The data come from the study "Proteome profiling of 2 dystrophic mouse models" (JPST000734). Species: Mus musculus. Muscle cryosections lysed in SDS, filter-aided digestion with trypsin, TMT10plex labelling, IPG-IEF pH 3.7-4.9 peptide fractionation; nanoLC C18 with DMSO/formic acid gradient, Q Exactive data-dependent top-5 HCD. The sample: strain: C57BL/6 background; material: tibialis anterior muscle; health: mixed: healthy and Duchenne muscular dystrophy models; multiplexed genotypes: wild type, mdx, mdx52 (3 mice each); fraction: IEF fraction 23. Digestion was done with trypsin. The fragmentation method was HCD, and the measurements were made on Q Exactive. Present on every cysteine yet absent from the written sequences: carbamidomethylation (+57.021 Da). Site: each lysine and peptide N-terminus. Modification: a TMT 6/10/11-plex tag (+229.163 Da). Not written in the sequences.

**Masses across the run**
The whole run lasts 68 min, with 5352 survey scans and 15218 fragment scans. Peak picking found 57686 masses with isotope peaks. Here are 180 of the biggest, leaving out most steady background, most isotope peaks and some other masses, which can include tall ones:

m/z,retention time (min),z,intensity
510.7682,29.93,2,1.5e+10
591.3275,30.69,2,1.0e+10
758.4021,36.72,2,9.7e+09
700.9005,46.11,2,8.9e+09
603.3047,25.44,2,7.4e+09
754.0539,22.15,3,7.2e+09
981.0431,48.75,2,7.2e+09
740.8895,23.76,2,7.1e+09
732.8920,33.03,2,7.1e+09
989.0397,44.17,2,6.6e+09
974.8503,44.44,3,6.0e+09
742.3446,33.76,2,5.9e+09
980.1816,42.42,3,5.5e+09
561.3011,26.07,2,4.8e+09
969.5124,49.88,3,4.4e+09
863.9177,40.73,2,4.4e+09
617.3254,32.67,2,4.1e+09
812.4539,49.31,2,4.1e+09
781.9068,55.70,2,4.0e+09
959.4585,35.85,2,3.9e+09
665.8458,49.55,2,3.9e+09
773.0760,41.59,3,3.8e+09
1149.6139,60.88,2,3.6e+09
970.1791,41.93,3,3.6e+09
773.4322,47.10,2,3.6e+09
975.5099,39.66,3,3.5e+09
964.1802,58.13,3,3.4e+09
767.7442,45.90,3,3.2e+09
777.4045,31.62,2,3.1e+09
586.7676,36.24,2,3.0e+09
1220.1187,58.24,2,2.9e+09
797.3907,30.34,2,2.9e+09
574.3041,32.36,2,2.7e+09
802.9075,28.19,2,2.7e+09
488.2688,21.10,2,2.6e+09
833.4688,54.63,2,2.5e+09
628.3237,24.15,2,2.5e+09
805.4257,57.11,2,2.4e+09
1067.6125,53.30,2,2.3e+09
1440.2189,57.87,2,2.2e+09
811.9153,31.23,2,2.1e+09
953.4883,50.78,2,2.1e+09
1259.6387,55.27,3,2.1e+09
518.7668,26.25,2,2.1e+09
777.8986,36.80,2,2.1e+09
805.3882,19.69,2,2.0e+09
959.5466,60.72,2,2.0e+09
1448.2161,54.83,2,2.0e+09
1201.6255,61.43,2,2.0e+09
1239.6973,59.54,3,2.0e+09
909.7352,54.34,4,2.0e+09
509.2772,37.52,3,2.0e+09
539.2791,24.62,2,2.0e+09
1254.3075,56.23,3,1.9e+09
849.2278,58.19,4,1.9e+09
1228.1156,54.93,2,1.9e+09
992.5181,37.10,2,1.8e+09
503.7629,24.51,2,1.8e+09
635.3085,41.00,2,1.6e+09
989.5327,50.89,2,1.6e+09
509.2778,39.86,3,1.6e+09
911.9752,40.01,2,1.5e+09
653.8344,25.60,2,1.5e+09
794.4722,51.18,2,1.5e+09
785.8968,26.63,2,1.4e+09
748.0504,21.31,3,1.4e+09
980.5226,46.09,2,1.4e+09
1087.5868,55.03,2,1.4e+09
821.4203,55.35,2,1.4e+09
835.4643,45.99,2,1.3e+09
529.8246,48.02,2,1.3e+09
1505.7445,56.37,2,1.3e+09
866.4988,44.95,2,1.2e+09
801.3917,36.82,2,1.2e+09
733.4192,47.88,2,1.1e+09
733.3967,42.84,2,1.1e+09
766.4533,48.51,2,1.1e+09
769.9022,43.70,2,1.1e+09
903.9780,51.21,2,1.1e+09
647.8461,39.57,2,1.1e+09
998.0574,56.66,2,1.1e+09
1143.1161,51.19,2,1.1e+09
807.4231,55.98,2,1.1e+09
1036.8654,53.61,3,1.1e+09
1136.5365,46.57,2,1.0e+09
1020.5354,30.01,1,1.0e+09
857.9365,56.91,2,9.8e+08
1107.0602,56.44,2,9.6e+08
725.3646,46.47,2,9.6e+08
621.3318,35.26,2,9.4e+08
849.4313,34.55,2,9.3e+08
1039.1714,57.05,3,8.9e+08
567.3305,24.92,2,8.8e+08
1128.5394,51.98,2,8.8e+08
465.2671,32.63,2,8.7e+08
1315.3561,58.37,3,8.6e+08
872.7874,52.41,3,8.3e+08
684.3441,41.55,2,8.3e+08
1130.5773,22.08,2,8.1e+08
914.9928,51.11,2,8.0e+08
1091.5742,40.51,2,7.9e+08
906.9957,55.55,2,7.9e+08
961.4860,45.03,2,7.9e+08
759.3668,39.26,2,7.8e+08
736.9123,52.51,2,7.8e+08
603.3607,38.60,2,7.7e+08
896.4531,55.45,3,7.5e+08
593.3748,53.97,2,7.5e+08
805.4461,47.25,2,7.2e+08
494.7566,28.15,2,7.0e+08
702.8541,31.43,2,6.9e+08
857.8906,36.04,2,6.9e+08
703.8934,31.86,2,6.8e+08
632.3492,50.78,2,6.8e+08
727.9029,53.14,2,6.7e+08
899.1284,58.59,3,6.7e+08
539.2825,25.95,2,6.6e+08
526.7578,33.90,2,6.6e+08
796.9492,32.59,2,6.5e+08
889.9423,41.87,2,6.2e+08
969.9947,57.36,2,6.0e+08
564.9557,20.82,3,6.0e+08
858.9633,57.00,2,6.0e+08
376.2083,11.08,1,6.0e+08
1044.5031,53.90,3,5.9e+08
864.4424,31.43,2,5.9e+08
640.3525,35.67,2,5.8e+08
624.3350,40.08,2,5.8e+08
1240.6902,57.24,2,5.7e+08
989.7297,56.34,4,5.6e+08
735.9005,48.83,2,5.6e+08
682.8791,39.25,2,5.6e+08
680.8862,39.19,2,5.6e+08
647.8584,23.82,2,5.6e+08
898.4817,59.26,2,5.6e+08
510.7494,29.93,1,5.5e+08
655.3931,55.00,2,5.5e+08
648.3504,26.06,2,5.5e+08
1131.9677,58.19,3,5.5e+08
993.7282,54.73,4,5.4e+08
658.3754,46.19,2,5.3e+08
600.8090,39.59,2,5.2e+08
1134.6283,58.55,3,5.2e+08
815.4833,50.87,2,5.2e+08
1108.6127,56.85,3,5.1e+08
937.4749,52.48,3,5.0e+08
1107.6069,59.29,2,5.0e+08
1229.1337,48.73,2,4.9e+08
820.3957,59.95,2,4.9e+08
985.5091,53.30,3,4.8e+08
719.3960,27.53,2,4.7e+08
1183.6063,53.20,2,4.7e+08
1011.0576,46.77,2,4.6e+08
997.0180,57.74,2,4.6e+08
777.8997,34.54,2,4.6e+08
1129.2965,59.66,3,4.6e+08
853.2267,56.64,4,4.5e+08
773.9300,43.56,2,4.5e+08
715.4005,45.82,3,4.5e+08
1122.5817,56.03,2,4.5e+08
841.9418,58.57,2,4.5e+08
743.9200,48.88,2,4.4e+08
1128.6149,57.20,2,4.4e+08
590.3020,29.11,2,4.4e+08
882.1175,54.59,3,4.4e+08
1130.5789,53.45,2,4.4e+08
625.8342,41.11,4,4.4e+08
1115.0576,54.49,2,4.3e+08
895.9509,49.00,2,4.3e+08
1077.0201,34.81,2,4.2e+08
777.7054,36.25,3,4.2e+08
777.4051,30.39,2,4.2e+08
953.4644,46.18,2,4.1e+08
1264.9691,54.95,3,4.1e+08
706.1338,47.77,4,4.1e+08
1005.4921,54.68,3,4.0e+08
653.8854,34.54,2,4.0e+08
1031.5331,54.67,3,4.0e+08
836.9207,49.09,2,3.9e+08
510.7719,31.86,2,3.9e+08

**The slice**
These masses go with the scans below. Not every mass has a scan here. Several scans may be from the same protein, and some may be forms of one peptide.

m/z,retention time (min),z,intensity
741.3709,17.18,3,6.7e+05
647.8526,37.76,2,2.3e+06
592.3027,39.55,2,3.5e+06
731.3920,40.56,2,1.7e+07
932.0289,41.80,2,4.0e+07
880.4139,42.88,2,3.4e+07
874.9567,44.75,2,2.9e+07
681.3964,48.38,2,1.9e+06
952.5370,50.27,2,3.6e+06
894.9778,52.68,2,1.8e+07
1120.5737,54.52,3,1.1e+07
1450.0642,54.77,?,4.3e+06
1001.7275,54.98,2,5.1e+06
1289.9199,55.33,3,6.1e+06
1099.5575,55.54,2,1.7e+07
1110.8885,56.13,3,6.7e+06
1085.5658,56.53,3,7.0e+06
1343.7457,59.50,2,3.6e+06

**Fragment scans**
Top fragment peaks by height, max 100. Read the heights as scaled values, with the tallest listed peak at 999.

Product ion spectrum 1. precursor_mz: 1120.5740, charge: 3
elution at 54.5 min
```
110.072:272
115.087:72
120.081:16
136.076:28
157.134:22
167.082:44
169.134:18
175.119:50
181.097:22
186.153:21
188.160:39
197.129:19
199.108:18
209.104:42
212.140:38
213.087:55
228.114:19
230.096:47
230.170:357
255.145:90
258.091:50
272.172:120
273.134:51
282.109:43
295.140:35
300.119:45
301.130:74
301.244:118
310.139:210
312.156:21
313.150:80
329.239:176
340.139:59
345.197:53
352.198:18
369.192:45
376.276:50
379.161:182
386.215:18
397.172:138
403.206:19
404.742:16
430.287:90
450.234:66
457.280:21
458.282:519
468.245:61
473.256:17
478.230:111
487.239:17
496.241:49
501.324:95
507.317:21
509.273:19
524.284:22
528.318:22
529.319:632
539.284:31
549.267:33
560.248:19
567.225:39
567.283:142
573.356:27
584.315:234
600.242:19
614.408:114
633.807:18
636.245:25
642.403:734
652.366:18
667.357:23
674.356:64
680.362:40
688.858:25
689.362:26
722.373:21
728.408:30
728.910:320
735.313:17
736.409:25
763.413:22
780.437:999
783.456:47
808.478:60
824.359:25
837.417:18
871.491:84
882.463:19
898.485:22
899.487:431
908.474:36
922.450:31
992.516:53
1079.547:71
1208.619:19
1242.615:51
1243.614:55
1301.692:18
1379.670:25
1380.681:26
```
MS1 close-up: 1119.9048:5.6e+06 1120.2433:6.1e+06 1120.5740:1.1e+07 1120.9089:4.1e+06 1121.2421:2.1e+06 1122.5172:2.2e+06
Explained peaks: immonium H (110.072), immonium Y (136.076), internal PV-CO (169.134), y1 (175.119), internal PT-H2O (181.097), internal PV (197.129), internal PT (199.108), internal AH (209.104), internal PD (213.087), internal PC-CO (230.096), intact tag (230.170), y2-NH3 (255.145), internal PC (258.091), y2 (272.172), internal HY-CO (273.134), internal PDS-H2O (282.109), internal PTN-H2O (295.140), internal PDS (300.119), internal HY (301.130), a1 (301.244), internal PPD (310.139), internal DPV (312.156), internal PTN (313.150), b1 (329.239), y3-NH3 (369.192), y3 (386.215), internal PPDS (397.172), a2 (430.287), b2 (458.282), internal PPDSV (496.241), a3 (501.324), internal PVPTN (509.273), b3 (529.319), internal PCPPD (567.225), y5-NH3 (567.283), y5 (584.315), a4 (614.408), b4 (642.403), y7-NH3 (763.413), y7 (780.437), a6 (871.491), b6 (899.487), y9 (992.516), y10 (1079.547), b9 (1208.619), y11 (1242.615), y11 13C (1243.614), y12 (1379.670), y12 13C (1380.681)
Likeliest peptide: VEALPCPPDSVALLDTAHYSPDPVPTNPR with an M+2 precursor
Estimated confidence: very high

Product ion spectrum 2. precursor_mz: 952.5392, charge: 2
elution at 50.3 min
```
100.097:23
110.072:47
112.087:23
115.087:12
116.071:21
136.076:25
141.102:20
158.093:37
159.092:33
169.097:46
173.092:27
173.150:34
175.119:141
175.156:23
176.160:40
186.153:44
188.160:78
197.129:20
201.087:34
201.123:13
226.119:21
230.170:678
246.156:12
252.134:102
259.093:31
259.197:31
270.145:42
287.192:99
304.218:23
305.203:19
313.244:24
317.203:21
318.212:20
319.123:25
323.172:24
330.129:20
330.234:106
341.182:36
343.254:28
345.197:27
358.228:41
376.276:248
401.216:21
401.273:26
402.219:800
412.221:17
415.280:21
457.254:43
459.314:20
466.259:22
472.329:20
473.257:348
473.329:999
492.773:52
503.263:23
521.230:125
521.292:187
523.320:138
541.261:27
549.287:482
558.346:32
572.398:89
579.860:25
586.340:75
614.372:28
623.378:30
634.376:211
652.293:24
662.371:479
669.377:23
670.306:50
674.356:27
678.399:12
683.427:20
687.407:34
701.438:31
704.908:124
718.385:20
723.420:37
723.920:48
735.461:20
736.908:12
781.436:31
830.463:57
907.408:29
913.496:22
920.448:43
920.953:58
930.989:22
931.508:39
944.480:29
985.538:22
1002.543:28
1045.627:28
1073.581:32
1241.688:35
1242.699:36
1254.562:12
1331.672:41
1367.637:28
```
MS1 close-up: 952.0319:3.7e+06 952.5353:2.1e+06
Explained peaks: internal PA-CO (141.102), internal PA (169.097), internal AT (173.092), internal VP (197.129), internal AE (201.087), intact tag (230.170), internal PAT-H2O (252.134), internal EE (259.093), a1 (259.197), internal PAT (270.145), b1 (287.192), internal AEE (330.129), internal PATA (341.182), y1 (376.276), b2 (402.219), internal PATAA (412.221), y2 (473.329), a3 (521.292), internal PATAAE (541.261), b3 (549.287), y3 (572.398), a4 (634.376), b4 (662.371), y11-NH3²⁺ (669.377), y4-H2O (683.427), y4 (701.438), b6 (830.463), b7-H2O (913.496), b7 (931.508), b8 (1002.543), b9 (1073.581), y10 (1241.688), y10 13C (1242.699), b11 (1331.672)
Likeliest peptide: GDFLPATAAEEVPK with an M+1 precursor
Estimated confidence: very high

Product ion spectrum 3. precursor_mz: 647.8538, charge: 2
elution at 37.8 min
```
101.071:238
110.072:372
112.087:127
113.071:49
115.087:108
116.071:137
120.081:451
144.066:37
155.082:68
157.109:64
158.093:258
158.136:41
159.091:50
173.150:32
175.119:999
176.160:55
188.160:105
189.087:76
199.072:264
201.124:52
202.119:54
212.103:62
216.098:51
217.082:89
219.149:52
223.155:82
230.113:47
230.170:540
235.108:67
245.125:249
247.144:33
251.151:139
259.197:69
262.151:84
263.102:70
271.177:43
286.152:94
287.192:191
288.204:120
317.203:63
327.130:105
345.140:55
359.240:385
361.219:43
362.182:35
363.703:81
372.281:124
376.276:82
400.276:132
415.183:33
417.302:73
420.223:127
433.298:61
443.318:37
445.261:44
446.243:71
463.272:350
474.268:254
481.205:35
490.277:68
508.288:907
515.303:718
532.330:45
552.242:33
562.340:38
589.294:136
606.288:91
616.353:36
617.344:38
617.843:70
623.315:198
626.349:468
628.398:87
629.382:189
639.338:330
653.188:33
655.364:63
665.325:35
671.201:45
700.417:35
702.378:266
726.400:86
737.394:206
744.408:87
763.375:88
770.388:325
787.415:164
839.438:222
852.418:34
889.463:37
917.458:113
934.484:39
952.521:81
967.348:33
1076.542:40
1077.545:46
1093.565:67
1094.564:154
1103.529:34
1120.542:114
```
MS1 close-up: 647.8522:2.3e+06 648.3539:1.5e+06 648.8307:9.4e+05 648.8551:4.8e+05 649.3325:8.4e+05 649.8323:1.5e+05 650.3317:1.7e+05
Explained peaks: immonium R-NH3 (112.087), immonium F (120.081), y1-H2O (157.109), y1-NH3 (158.093), y1 (175.119), internal FV-CO (219.149), intact tag (230.170), internal DF-CO (235.108), y2-NH3 (245.125), internal FV (247.144), a1 (259.197), y2 (262.151), internal DF (263.102), b1 (287.192), y3 (361.219), a2 (372.281), b2 (400.276), y4-H2O (490.277), y4 (508.288), b3 (515.303), y5-NH3 (606.288), y5 (623.315), precursor-NH3²⁺ (639.338), b4-NH3 (655.364), y6-NH3 (763.375), b5-NH3 (770.388), b5 (787.415), b6-NH3 (917.458), b6 (934.484)
Likeliest peptide: GLDR[Deamidated]DFVSR
Estimated confidence: high

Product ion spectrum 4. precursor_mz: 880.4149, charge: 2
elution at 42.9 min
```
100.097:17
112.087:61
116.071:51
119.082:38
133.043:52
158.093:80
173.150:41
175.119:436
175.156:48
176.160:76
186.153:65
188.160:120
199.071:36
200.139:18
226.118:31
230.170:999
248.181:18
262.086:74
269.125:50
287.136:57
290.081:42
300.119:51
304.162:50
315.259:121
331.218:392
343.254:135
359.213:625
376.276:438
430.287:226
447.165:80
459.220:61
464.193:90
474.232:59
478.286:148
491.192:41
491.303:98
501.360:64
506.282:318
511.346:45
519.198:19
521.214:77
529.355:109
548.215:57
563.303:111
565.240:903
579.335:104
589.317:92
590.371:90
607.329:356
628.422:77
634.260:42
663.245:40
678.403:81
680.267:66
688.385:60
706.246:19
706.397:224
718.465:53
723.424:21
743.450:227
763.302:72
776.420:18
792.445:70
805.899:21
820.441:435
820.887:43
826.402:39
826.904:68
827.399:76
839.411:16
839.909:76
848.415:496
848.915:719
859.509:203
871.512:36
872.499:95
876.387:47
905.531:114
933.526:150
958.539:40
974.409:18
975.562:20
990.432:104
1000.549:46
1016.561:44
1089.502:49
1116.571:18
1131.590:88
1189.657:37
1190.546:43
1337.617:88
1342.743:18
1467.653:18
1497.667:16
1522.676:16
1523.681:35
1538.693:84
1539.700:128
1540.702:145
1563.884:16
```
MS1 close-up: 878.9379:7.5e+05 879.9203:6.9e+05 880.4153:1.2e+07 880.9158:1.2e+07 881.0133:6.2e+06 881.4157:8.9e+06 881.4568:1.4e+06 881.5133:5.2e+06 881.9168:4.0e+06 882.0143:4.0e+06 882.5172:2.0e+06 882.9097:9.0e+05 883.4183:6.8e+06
Explained peaks: immonium R-NH3 (112.087), immonium C(cam) (133.043), y1-NH3 (158.093), y1 (175.119), intact tag (230.170), y2-NH3 (287.136), y2 (304.162), a1 (331.218), b1 (359.213), y3-NH3 (447.165), y3 (464.193), a2 (478.286), b2 (506.282), y4-NH3 (548.215), y4 (565.240), a3 (579.335), b3-H2O (589.317), b3 (607.329), y5-NH3 (663.245), a4 (678.403), y5 (680.267), b4-H2O (688.385), b4 (706.397), y6-CH4SO (763.302), a5 (792.445), b5 (820.441), precursor-CH4SO²⁺ (848.415), precursor-CH4SO²⁺ 13C (848.915), y7-CH4SO (876.387), a6 (905.531), b6 (933.526), y8-CH4SO (990.432), b7-CH4SO (1016.561), y9-CH4SO (1089.502), b8-CH4SO (1131.590), y10-CH4SO (1190.546), y11-CH4SO (1337.617)
Likeliest peptide: EFTVNIM[Oxidation]DTCER
Estimated confidence: very high

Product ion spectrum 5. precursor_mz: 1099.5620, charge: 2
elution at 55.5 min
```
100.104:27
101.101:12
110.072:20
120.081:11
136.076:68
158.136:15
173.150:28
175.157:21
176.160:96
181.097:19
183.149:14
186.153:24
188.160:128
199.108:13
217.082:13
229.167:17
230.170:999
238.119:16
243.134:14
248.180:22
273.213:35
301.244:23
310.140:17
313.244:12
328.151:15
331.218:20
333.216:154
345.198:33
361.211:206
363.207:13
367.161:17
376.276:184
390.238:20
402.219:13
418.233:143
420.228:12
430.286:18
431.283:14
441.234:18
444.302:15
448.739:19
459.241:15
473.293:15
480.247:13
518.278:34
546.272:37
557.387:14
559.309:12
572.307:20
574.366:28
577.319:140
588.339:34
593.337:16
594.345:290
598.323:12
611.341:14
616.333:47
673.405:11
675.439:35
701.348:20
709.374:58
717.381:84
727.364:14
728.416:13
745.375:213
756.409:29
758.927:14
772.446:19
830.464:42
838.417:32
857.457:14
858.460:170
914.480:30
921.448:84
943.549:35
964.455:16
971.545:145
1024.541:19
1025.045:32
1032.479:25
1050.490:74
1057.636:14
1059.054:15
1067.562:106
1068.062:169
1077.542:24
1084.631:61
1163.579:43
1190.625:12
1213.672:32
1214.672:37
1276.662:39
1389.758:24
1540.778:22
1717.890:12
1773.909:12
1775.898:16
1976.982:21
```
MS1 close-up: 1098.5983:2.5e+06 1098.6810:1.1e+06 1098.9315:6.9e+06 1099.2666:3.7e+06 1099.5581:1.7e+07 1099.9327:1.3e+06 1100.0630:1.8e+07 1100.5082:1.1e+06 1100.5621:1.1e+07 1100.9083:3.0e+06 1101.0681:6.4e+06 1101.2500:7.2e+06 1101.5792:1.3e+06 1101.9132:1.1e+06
Explained peaks: intact tag (230.170), internal PTE-H2O (310.140), internal PTE (328.151), a1 (333.216), b1 (361.211), y1 (376.276), a2 (390.238), b2 (418.233), internal PTEL (441.234), y2-NH3 (577.319), a4 (588.339), y2 (594.345), b4-H2O (598.323), b4 (616.333), y3 (709.374), a5 (717.381), b5 (745.375), a6 (830.464), y4 (838.417), b6 (858.460), y5-CH4SO (921.448), a7 (943.549), b7 (971.545), y6-CH4SO (1050.490), precursor-CH4SO²⁺ (1067.562), precursor-CH4SO²⁺ 13C (1068.062), b8 (1084.631), y7-CH4SO (1163.579), b9 (1213.672), b9 13C (1214.672), y8-CH4SO (1276.662), b12-CH4SO (1540.778), y13-CH4SO (1773.909)
Likeliest peptide: MGPTELLIEM[Oxidation]EDW[Dioxidation]K
Estimated confidence: high

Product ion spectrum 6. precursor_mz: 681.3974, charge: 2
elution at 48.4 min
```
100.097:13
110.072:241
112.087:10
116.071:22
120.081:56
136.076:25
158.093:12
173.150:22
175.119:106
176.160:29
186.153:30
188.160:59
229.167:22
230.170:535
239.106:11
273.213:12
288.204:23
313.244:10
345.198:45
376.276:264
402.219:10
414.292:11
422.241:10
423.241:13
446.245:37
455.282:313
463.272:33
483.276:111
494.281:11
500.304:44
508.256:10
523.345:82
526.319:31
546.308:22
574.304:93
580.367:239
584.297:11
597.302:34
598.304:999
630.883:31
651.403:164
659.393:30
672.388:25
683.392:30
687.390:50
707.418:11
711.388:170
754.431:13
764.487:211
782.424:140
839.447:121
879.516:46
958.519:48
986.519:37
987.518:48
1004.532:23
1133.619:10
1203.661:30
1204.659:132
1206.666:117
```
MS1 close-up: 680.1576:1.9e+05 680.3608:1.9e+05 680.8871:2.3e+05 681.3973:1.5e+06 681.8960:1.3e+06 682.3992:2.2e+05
Explained peaks: no ion series assigned
Likeliest peptide: none found

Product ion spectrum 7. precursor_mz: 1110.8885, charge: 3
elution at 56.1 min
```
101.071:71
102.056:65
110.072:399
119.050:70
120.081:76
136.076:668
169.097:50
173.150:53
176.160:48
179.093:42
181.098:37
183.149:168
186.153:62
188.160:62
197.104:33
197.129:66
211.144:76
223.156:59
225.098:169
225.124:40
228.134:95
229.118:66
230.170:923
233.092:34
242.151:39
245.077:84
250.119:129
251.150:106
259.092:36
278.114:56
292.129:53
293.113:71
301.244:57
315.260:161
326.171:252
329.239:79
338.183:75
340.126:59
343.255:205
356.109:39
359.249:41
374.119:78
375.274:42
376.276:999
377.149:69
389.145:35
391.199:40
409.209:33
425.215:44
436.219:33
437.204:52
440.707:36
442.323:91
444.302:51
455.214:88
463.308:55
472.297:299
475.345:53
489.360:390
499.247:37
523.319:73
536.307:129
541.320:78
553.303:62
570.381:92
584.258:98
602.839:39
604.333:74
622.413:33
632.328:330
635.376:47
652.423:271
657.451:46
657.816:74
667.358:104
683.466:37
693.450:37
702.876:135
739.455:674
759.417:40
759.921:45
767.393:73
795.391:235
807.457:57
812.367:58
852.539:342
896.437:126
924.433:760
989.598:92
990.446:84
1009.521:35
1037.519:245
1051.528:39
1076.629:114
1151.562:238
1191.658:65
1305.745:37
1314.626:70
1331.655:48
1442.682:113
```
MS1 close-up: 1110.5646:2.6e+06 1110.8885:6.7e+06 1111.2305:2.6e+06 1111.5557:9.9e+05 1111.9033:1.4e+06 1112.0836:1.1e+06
Explained peaks: immonium Q (101.071), immonium E (102.056), immonium H (110.072), immonium Y (136.076), internal PL-CO (183.149), internal SH-CO (197.104), internal PL (211.144), internal HL-CO (223.156), internal SH (225.098), internal IN (228.134), internal LD (229.118), intact tag (230.170), internal DE (245.077), internal NY-CO (250.119), internal HL (251.150), internal EE (259.092), internal NY (278.114), internal YQ (292.129), internal YE (293.113), a1 (315.260), internal PLD (326.171), internal SHL (338.183), internal DSH (340.126), b1 (343.255), internal DEE-H2O (356.109), y1-NH3 (359.249), internal DEE (374.119), y1 (376.276), internal INY (391.199), internal SHLS (425.215), a2 (444.302), internal PLDE (455.214), b2 (472.297), y2 (489.360), internal PLDEE (584.258), a3 (604.333), b3 (632.328), y3 (652.423), y4 (739.455), a4 (767.393), b4 (795.391), y5 (852.539), a5 (896.437), b5 (924.433), y6 (989.598), a6 (1009.521), b6 (1037.519), y7 (1076.629), b7 (1151.562), y8 (1191.658), b8 (1314.626), b9 (1442.682)
Likeliest peptide: IECYEINYQPLDEELDSHLSYIK with an M+1 precursor
Estimated confidence: moderate
Alternatives: IECYEINYQ[Deamidated]PLDEELDSHLSYIK - very low

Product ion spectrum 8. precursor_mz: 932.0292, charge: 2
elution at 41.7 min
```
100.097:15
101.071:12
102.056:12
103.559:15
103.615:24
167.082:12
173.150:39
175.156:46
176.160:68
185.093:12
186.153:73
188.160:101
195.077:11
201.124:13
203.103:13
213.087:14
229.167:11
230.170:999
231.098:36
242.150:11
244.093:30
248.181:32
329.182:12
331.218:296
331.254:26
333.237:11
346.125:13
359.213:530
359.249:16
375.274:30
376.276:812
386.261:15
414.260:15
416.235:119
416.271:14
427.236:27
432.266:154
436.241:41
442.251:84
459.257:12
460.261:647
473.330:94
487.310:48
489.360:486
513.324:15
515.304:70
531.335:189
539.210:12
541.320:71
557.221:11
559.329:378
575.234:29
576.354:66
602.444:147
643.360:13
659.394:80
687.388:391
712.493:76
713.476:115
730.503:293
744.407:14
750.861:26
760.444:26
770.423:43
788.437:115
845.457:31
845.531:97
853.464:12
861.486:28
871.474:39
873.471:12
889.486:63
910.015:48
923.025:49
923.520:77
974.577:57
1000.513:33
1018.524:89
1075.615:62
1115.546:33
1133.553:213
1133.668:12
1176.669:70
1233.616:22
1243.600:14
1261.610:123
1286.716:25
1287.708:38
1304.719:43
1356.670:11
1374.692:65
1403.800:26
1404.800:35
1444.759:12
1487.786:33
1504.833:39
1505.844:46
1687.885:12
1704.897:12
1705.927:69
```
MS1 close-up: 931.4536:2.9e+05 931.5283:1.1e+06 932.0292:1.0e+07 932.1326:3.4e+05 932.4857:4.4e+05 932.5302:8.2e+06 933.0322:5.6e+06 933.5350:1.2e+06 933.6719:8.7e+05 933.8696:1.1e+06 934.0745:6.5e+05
Explained peaks: immonium Q (101.071), immonium E (102.056), internal TT-H2O (185.093), internal TV (201.124), internal TT (203.103), internal TE-H2O (213.087), intact tag (230.170), internal TE (231.098), internal QI (242.150), internal DQ (244.093), internal TVQ (329.182), a1 (331.218), internal TED (346.125), b1 (359.213), y1-NH3 (359.249), y1 (376.276), a2 (432.266), b2-H2O (442.251), b2 (460.261), y2 (489.360), a3 (531.335), b3-H2O (541.320), b3 (559.329), y3 (602.444), a4 (659.394), b4 (687.388), y4-H2O (712.493), y4-NH3 (713.476), y4 (730.503), y11-NH3²⁺ (744.407), a5 (760.444), b5-H2O (770.423), b5 (788.437), y5 (845.531), a6 (861.486), b6-H2O (871.474), b6 (889.486), precursor-H2O²⁺ (923.025), precursor-NH3²⁺ (923.520), y6 (974.577), b7-H2O (1000.513), b7 (1018.524), y7 (1075.615), b8-H2O (1115.546), b8 (1133.553), y8 (1176.669), a9 (1233.616), b9-H2O (1243.600), b9 (1261.610), y9-H2O (1286.716), y9-NH3 (1287.708), y9 (1304.719), b10 (1374.692), y10 (1403.800), y10 13C (1404.800), b11 (1487.786), y11 (1504.833), y11 13C (1505.844)
Likeliest peptide: ETVQTTEDQILK
Estimated confidence: very high

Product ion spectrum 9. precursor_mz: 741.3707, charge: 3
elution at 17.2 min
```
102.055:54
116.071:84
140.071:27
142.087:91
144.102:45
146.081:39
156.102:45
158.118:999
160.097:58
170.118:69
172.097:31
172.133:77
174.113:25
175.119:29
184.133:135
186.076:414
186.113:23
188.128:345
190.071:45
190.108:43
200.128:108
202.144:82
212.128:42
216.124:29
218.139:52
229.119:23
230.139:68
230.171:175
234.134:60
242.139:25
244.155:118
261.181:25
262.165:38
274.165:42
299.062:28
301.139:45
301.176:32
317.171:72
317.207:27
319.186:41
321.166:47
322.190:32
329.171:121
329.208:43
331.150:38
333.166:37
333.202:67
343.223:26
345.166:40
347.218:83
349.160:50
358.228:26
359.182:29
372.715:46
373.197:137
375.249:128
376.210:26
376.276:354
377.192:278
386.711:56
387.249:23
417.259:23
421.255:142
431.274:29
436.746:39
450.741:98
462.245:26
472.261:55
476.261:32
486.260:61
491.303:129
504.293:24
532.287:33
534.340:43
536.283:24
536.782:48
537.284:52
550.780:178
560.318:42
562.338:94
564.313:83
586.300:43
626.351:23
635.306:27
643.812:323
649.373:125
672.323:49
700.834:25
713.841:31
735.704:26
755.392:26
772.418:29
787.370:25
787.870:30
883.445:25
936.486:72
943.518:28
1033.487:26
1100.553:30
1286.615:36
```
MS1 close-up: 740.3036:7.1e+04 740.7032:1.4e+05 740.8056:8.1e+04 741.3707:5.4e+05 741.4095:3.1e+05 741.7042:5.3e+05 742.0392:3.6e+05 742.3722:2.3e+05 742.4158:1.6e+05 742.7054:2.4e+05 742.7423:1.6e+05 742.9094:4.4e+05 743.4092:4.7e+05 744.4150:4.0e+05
Explained peaks: immonium E (102.055), intact tag (230.171), b3²⁺ (322.190), b1 (358.228), y1 (376.276), b4²⁺ (386.711), b5²⁺ (450.741), b6²⁺ (486.260), y2 (491.303), b7²⁺ (550.780), y3 (562.338), b8²⁺ (586.300), b3-NH3 (626.351), b9²⁺ (643.812), y4 (649.373), b10²⁺ (672.323), b11-H2O²⁺ (713.841), b4-NH3 (755.392), b4 (772.418), b12²⁺ (787.370), b12²⁺ 13C (787.870), b5-NH3 (883.445), y7 (936.486), b7 (1100.553), b9 (1286.615)
Likeliest peptide: QREEQAEADGTESADK
Estimated confidence: very high

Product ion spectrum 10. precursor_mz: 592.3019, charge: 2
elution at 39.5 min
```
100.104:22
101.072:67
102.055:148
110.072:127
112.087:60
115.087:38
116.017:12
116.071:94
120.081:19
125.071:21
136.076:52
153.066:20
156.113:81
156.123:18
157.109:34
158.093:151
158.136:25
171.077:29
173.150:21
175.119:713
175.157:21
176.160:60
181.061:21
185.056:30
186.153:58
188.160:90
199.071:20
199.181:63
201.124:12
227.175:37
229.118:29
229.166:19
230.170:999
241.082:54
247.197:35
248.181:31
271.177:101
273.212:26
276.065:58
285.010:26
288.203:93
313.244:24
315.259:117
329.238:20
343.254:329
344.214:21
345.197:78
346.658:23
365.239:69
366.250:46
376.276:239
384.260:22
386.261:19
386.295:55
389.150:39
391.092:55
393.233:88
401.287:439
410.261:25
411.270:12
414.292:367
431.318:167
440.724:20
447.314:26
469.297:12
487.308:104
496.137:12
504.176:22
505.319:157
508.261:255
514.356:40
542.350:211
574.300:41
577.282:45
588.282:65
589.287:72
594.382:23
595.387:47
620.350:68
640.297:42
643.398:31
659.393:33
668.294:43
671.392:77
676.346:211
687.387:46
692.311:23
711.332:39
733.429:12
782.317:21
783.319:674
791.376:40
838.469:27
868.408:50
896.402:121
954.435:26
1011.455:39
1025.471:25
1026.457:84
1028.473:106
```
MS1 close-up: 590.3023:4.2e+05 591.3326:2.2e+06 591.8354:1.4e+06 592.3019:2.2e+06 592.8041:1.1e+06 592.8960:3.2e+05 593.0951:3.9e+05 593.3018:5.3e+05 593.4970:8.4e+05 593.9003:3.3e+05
Explained peaks: immonium R-NH3 (112.087), y1-H2O (157.109), y1-NH3 (158.093), y1 (175.119), intact tag (230.170), y2-NH3 (271.177), y2 (288.203), y3-NH3 (384.260), y3 (401.287), a3 (640.297), b3 (668.294), b4 (783.319), a5 (868.408), b5 (896.402)
Likeliest peptide: ERDDILR plus a calcium ion in place of two protons (+37.947 Da), site not determined
Estimated confidence: high

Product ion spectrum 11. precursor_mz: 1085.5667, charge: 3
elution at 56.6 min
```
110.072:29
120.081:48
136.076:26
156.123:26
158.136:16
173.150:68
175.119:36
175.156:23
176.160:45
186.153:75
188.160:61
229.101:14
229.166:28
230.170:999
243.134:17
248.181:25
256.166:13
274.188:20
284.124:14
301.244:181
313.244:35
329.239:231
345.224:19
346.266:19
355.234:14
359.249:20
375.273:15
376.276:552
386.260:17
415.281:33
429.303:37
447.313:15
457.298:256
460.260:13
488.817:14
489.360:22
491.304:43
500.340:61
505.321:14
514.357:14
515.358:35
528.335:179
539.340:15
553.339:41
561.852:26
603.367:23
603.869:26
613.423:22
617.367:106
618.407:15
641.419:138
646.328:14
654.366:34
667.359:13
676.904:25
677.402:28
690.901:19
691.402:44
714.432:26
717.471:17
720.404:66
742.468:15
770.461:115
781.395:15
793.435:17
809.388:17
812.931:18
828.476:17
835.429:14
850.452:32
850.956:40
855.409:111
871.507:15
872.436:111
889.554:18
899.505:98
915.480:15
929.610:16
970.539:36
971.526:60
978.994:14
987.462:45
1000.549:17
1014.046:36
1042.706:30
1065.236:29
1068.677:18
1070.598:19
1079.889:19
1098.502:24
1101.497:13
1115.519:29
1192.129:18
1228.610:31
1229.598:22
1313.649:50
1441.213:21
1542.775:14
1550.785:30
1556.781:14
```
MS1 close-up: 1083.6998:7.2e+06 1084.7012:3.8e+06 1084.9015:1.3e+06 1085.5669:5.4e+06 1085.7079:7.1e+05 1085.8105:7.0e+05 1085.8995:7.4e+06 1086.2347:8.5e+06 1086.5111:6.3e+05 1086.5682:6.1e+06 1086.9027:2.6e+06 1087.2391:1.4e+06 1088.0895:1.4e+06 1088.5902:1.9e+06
Explained peaks: immonium Y (136.076), intact tag (230.170), internal LE (243.134), a1 (301.244), b1 (329.239), y1-NH3 (359.249), y1 (376.276), a2 (429.303), b2 (457.298), y2 (491.304), a3 (500.340), b3 (528.335), a4 (613.423), b4 (641.419), y3 (654.366), internal LENK (714.432), a5 (742.468), b5 (770.461), y8²⁺ (793.435), y9²⁺ (850.452), y9²⁺ 13C (850.956), y4-NH3 (855.409), a6 (871.507), y4 (872.436), b6 (899.505), b7 (970.539), y11²⁺ (971.526), y5 (987.462), b14²⁺ (1014.046), precursor-NH3³⁺ (1079.889), y6-NH3 (1098.502), y6 (1115.519), b17²⁺ (1192.129), y7 (1228.610), b10 (1313.649)
Likeliest peptide: VQALEEANNDLENKIQDW[Dioxidation]YDK
Estimated confidence: high

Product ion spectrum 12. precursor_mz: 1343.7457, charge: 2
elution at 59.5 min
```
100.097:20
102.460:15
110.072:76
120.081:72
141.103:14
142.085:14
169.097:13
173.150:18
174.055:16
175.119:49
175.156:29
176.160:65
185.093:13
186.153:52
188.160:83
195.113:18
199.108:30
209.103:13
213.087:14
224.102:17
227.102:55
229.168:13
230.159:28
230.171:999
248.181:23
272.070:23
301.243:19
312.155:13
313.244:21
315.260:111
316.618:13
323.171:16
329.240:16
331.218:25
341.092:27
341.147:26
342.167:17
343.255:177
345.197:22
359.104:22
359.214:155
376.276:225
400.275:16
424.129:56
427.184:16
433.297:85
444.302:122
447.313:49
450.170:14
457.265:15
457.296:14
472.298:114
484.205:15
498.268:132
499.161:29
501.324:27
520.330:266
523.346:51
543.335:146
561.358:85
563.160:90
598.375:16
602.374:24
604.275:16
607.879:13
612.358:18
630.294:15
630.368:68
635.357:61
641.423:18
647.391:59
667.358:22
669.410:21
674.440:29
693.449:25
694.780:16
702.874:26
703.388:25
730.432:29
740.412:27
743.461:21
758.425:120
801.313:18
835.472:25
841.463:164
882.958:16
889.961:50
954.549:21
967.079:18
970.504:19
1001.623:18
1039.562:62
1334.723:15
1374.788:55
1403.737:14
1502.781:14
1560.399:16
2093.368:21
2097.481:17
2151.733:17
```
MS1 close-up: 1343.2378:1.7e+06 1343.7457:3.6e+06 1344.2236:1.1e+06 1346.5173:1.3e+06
Explained peaks: immonium F (120.081), intact tag (230.171), a1 (315.260), internal PAGD (341.147), b1 (343.255), y1 (376.276), y2 (433.297), b2 (444.302), b3 (501.324), y3 (520.330), b4 (598.375), y4 (635.357), b5 (669.410), y5-H2O (730.432), y6 (835.472), b7 (841.463), b8 (954.549), y8 (1039.562)
Likeliest peptide: LTGPAGDLTLNSYLGFSIDSGK with an M+2 precursor
Estimated confidence: high

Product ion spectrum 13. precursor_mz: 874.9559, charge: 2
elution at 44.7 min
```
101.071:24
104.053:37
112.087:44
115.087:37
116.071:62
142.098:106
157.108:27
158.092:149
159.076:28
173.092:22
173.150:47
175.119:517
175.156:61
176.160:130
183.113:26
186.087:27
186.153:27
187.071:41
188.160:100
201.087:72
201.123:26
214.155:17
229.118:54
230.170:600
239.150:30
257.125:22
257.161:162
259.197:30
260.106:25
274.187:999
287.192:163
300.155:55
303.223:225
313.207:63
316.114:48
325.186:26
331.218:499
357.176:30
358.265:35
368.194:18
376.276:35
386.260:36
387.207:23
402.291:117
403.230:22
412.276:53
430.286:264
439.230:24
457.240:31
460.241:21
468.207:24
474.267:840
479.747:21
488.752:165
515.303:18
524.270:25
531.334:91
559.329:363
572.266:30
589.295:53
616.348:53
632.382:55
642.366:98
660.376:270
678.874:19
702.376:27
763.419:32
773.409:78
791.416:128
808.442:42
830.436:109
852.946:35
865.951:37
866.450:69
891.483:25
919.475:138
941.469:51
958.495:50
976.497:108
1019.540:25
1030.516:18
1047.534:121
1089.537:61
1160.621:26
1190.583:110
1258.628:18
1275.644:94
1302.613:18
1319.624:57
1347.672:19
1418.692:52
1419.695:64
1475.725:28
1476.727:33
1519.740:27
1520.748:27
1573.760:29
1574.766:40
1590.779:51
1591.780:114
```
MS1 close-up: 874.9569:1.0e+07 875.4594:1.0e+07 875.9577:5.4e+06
Explained peaks: immonium Q (101.071), immonium M (104.053), immonium R-NH3 (112.087), y1-H2O (157.108), y1-NH3 (158.092), internal DA-CO (159.076), internal AE-CO (173.092), y1 (175.119), internal QG (186.087), internal DA (187.071), internal AE (201.087), internal VE-CO (201.123), internal VE (229.118), intact tag (230.170), internal QGA (257.125), y2-NH3 (257.161), internal MQ (260.106), y2 (274.187), internal ALD (300.155), a1 (303.223), internal DAE (316.114), b1 (331.218), internal GALD (357.176), y7²⁺ (387.207), a2 (402.291), y3 (403.230), b2-H2O (412.276), b2 (430.286), y4-NH3 (457.240), y4 (474.267), y9²⁺ (479.747), a3 (531.334), b3 (559.329), y5-NH3 (572.266), y5 (589.295), a4 (632.382), b4-H2O (642.366), b4 (660.376), y6 (702.376), a5 (763.419), y7 (773.409), b5 (791.416), y8 (830.436), precursor-H2O²⁺ (865.951), precursor-NH3²⁺ (866.450), a6 (891.483), b6 (919.475), y9-NH3 (941.469), y9 (958.495), b7 (976.497), a8 (1019.540), b8-NH3 (1030.516), b8 (1047.534), y10 (1089.537), b9 (1160.621), y11 (1190.583), b10-NH3 (1258.628), b10 (1275.644), y12 (1319.624), y13 (1418.692), y13 13C (1419.695), b12 (1475.725), b12 13C (1476.727)
Likeliest peptide: TVETMQGALDAEVR
Estimated confidence: very high

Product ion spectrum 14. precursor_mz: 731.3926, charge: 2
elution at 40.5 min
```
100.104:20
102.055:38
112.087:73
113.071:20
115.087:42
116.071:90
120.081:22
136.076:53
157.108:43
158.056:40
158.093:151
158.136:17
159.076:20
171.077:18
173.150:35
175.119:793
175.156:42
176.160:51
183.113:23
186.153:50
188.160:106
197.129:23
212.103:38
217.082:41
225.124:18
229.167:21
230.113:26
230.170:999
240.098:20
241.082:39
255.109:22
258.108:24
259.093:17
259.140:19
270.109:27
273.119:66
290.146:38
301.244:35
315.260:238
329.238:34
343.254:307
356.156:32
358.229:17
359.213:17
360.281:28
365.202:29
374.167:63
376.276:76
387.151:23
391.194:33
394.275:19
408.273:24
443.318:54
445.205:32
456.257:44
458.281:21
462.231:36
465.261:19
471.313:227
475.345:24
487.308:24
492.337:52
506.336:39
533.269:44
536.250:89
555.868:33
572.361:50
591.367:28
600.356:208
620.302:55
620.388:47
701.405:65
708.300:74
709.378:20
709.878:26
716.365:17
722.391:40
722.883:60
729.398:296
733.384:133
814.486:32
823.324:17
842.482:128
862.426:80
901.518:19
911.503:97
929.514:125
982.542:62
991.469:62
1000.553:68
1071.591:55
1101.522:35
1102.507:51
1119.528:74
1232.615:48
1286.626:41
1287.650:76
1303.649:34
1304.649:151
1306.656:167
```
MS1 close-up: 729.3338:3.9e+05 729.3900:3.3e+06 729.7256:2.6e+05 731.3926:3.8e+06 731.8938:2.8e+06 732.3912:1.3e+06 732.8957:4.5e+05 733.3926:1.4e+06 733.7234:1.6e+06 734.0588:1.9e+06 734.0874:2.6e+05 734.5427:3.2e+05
Explained peaks: immonium E (102.055), immonium R-NH3 (112.087), y1-H2O (157.108), y1-NH3 (158.093), internal SA (159.076), y1 (175.119), internal SAA-H2O (212.103), internal TD (217.082), internal SAA (230.113), intact tag (230.170), internal QE-H2O (240.098), internal EE-H2O (241.082), internal QE (258.108), internal EE (259.093), y2-NH3 (273.119), y2 (290.146), a1 (315.260), b1 (343.254), y3-NH3 (374.167), internal QEE (387.151), y3 (391.194), a2 (443.318), y4-NH3 (445.205), y4 (462.231), b2 (471.313), y5 (533.269), a3 (572.361), b3 (600.356), y6 (620.302), a4 (701.405), precursor-H2O²⁺ (722.391), precursor-NH3²⁺ (722.883), b4 (729.398), y7 (733.384), a5 (814.486), b5 (842.482), y8 (862.426), a6 (901.518), b6-H2O (911.503), b6 (929.514), b7-H2O (982.542), y9 (991.469), b7 (1000.553), b8 (1071.591), y10-H2O (1101.522), y10-NH3 (1102.507), y10 (1119.528)
Likeliest peptide: LQEELSAATDR
Estimated confidence: very high

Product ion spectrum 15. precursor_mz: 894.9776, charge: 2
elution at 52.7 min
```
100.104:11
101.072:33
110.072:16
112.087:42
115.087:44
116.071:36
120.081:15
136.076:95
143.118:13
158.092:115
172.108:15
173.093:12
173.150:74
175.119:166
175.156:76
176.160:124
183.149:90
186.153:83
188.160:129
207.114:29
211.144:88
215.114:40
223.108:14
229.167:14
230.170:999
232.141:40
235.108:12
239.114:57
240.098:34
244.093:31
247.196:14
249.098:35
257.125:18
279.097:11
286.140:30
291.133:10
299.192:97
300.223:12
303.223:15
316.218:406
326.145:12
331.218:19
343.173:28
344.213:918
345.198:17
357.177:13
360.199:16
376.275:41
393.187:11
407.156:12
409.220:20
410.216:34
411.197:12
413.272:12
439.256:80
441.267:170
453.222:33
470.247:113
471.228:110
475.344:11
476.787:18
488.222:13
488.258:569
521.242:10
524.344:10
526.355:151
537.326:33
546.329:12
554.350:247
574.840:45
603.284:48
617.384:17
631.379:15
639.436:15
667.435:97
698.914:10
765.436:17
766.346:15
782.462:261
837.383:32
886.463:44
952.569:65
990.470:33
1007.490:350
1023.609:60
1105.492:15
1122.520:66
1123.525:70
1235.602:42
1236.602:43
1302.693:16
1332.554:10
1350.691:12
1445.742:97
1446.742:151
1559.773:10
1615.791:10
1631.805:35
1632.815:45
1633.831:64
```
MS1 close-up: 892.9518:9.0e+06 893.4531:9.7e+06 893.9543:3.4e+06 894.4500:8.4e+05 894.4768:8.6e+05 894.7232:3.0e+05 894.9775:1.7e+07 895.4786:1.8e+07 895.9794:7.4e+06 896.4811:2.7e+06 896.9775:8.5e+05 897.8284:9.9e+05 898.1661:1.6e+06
Explained peaks: immonium Q (101.072), immonium R-NH3 (112.087), immonium Y (136.076), y1-NH3 (158.092), y1 (175.119), internal PL-CO (183.149), internal AY-CO (207.114), internal PL (211.144), y2-NH3 (215.114), intact tag (230.170), y2 (232.141), internal AY (235.108), internal DQ (244.093), internal QQ (257.125), internal YD (279.097), internal DLG (286.140), a1 (316.218), y3-NH3 (343.173), b1 (344.213), internal DLGA (357.177), y3 (360.199), internal YDQ (407.156), a2 (413.272), internal PLLD (439.256), b2 (441.267), y4-H2O (470.247), y4-NH3 (471.228), y4 (488.258), a3 (526.355), b3-NH3 (537.326), b3 (554.350), y5 (603.284), a4 (639.436), b4 (667.435), b5-NH3 (765.436), y6 (766.346), b5 (782.462), y7 (837.383), precursor-NH3²⁺ (886.463), b7 (952.569), y9-NH3 (990.470), y9 (1007.490), b8 (1023.609), y10-NH3 (1105.492), y10 (1122.520), y10 13C (1123.525), y11 (1235.602), y11 13C (1236.602), y13 (1445.742), y13 13C (1446.742)
Likeliest peptide: NPLLDLGAYDQQGR
Estimated confidence: very high

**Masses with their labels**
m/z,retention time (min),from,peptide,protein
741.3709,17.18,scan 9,QREEQAEADGTESADK,Myh7b
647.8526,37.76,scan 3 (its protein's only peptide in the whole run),GLDR[Deamidated]DFVSR,Tjp2 (rests on one peptide)
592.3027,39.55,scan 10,"ERDDILR and a calcium ion in place of two protons (+37.947 Da), position not fixed by the fragments",Vcl
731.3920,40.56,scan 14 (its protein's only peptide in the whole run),LQEELSAATDR,Rufy1 (rests on one peptide)
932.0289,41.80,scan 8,ETVQTTEDQILK,Vcl
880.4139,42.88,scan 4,EFTVNIM[Oxidation]DTCER,Dnaja3
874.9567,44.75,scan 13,TVETMQGALDAEVR,Myh3
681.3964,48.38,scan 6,unlabelled,-
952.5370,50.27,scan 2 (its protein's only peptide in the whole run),GDFLPATAAEEVPK with an M+1 precursor,Tacc2 (rests on one peptide)
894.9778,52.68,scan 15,NPLLDLGAYDQQGR,Nup210
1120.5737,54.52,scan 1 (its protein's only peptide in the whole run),VEALPCPPDSVALLDTAHYSPDPVPTNPR with an M+2 precursor,Tacc2 (rests on one peptide)
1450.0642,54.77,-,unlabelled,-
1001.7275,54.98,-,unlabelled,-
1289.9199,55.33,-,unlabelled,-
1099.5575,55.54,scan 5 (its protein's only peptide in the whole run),MGPTELLIEM[Oxidation]EDW[Dioxidation]K,Fgb (rests on one peptide)
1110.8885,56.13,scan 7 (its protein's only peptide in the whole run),IECYEINYQPLDEELDSHLSYIK with an M+1 precursor (uncertain),Pfkfb1 (rests on one peptide)
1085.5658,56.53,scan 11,VQALEEANNDLENKIQDW[Dioxidation]YDK,"KRT9 of Homo sapiens (or a close relative), a contaminant"
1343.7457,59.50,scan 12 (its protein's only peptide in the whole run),LTGPAGDLTLNSYLGFSIDSGK with an M+2 precursor,Itga7 (rests on one peptide)

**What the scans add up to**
- Scans 1 and 2: 2 peptides of Transforming, acidic coiled-coil containing protein 2 (Tacc2, E9Q8T1). These scans cover residues 683-696 and 995-1023 of its 2879 residues.
- Scans 8 and 10: 2 peptides of Vinculin (Vcl, Q64727). These scans cover residues 60-71 and 427-433 of its 1066 residues.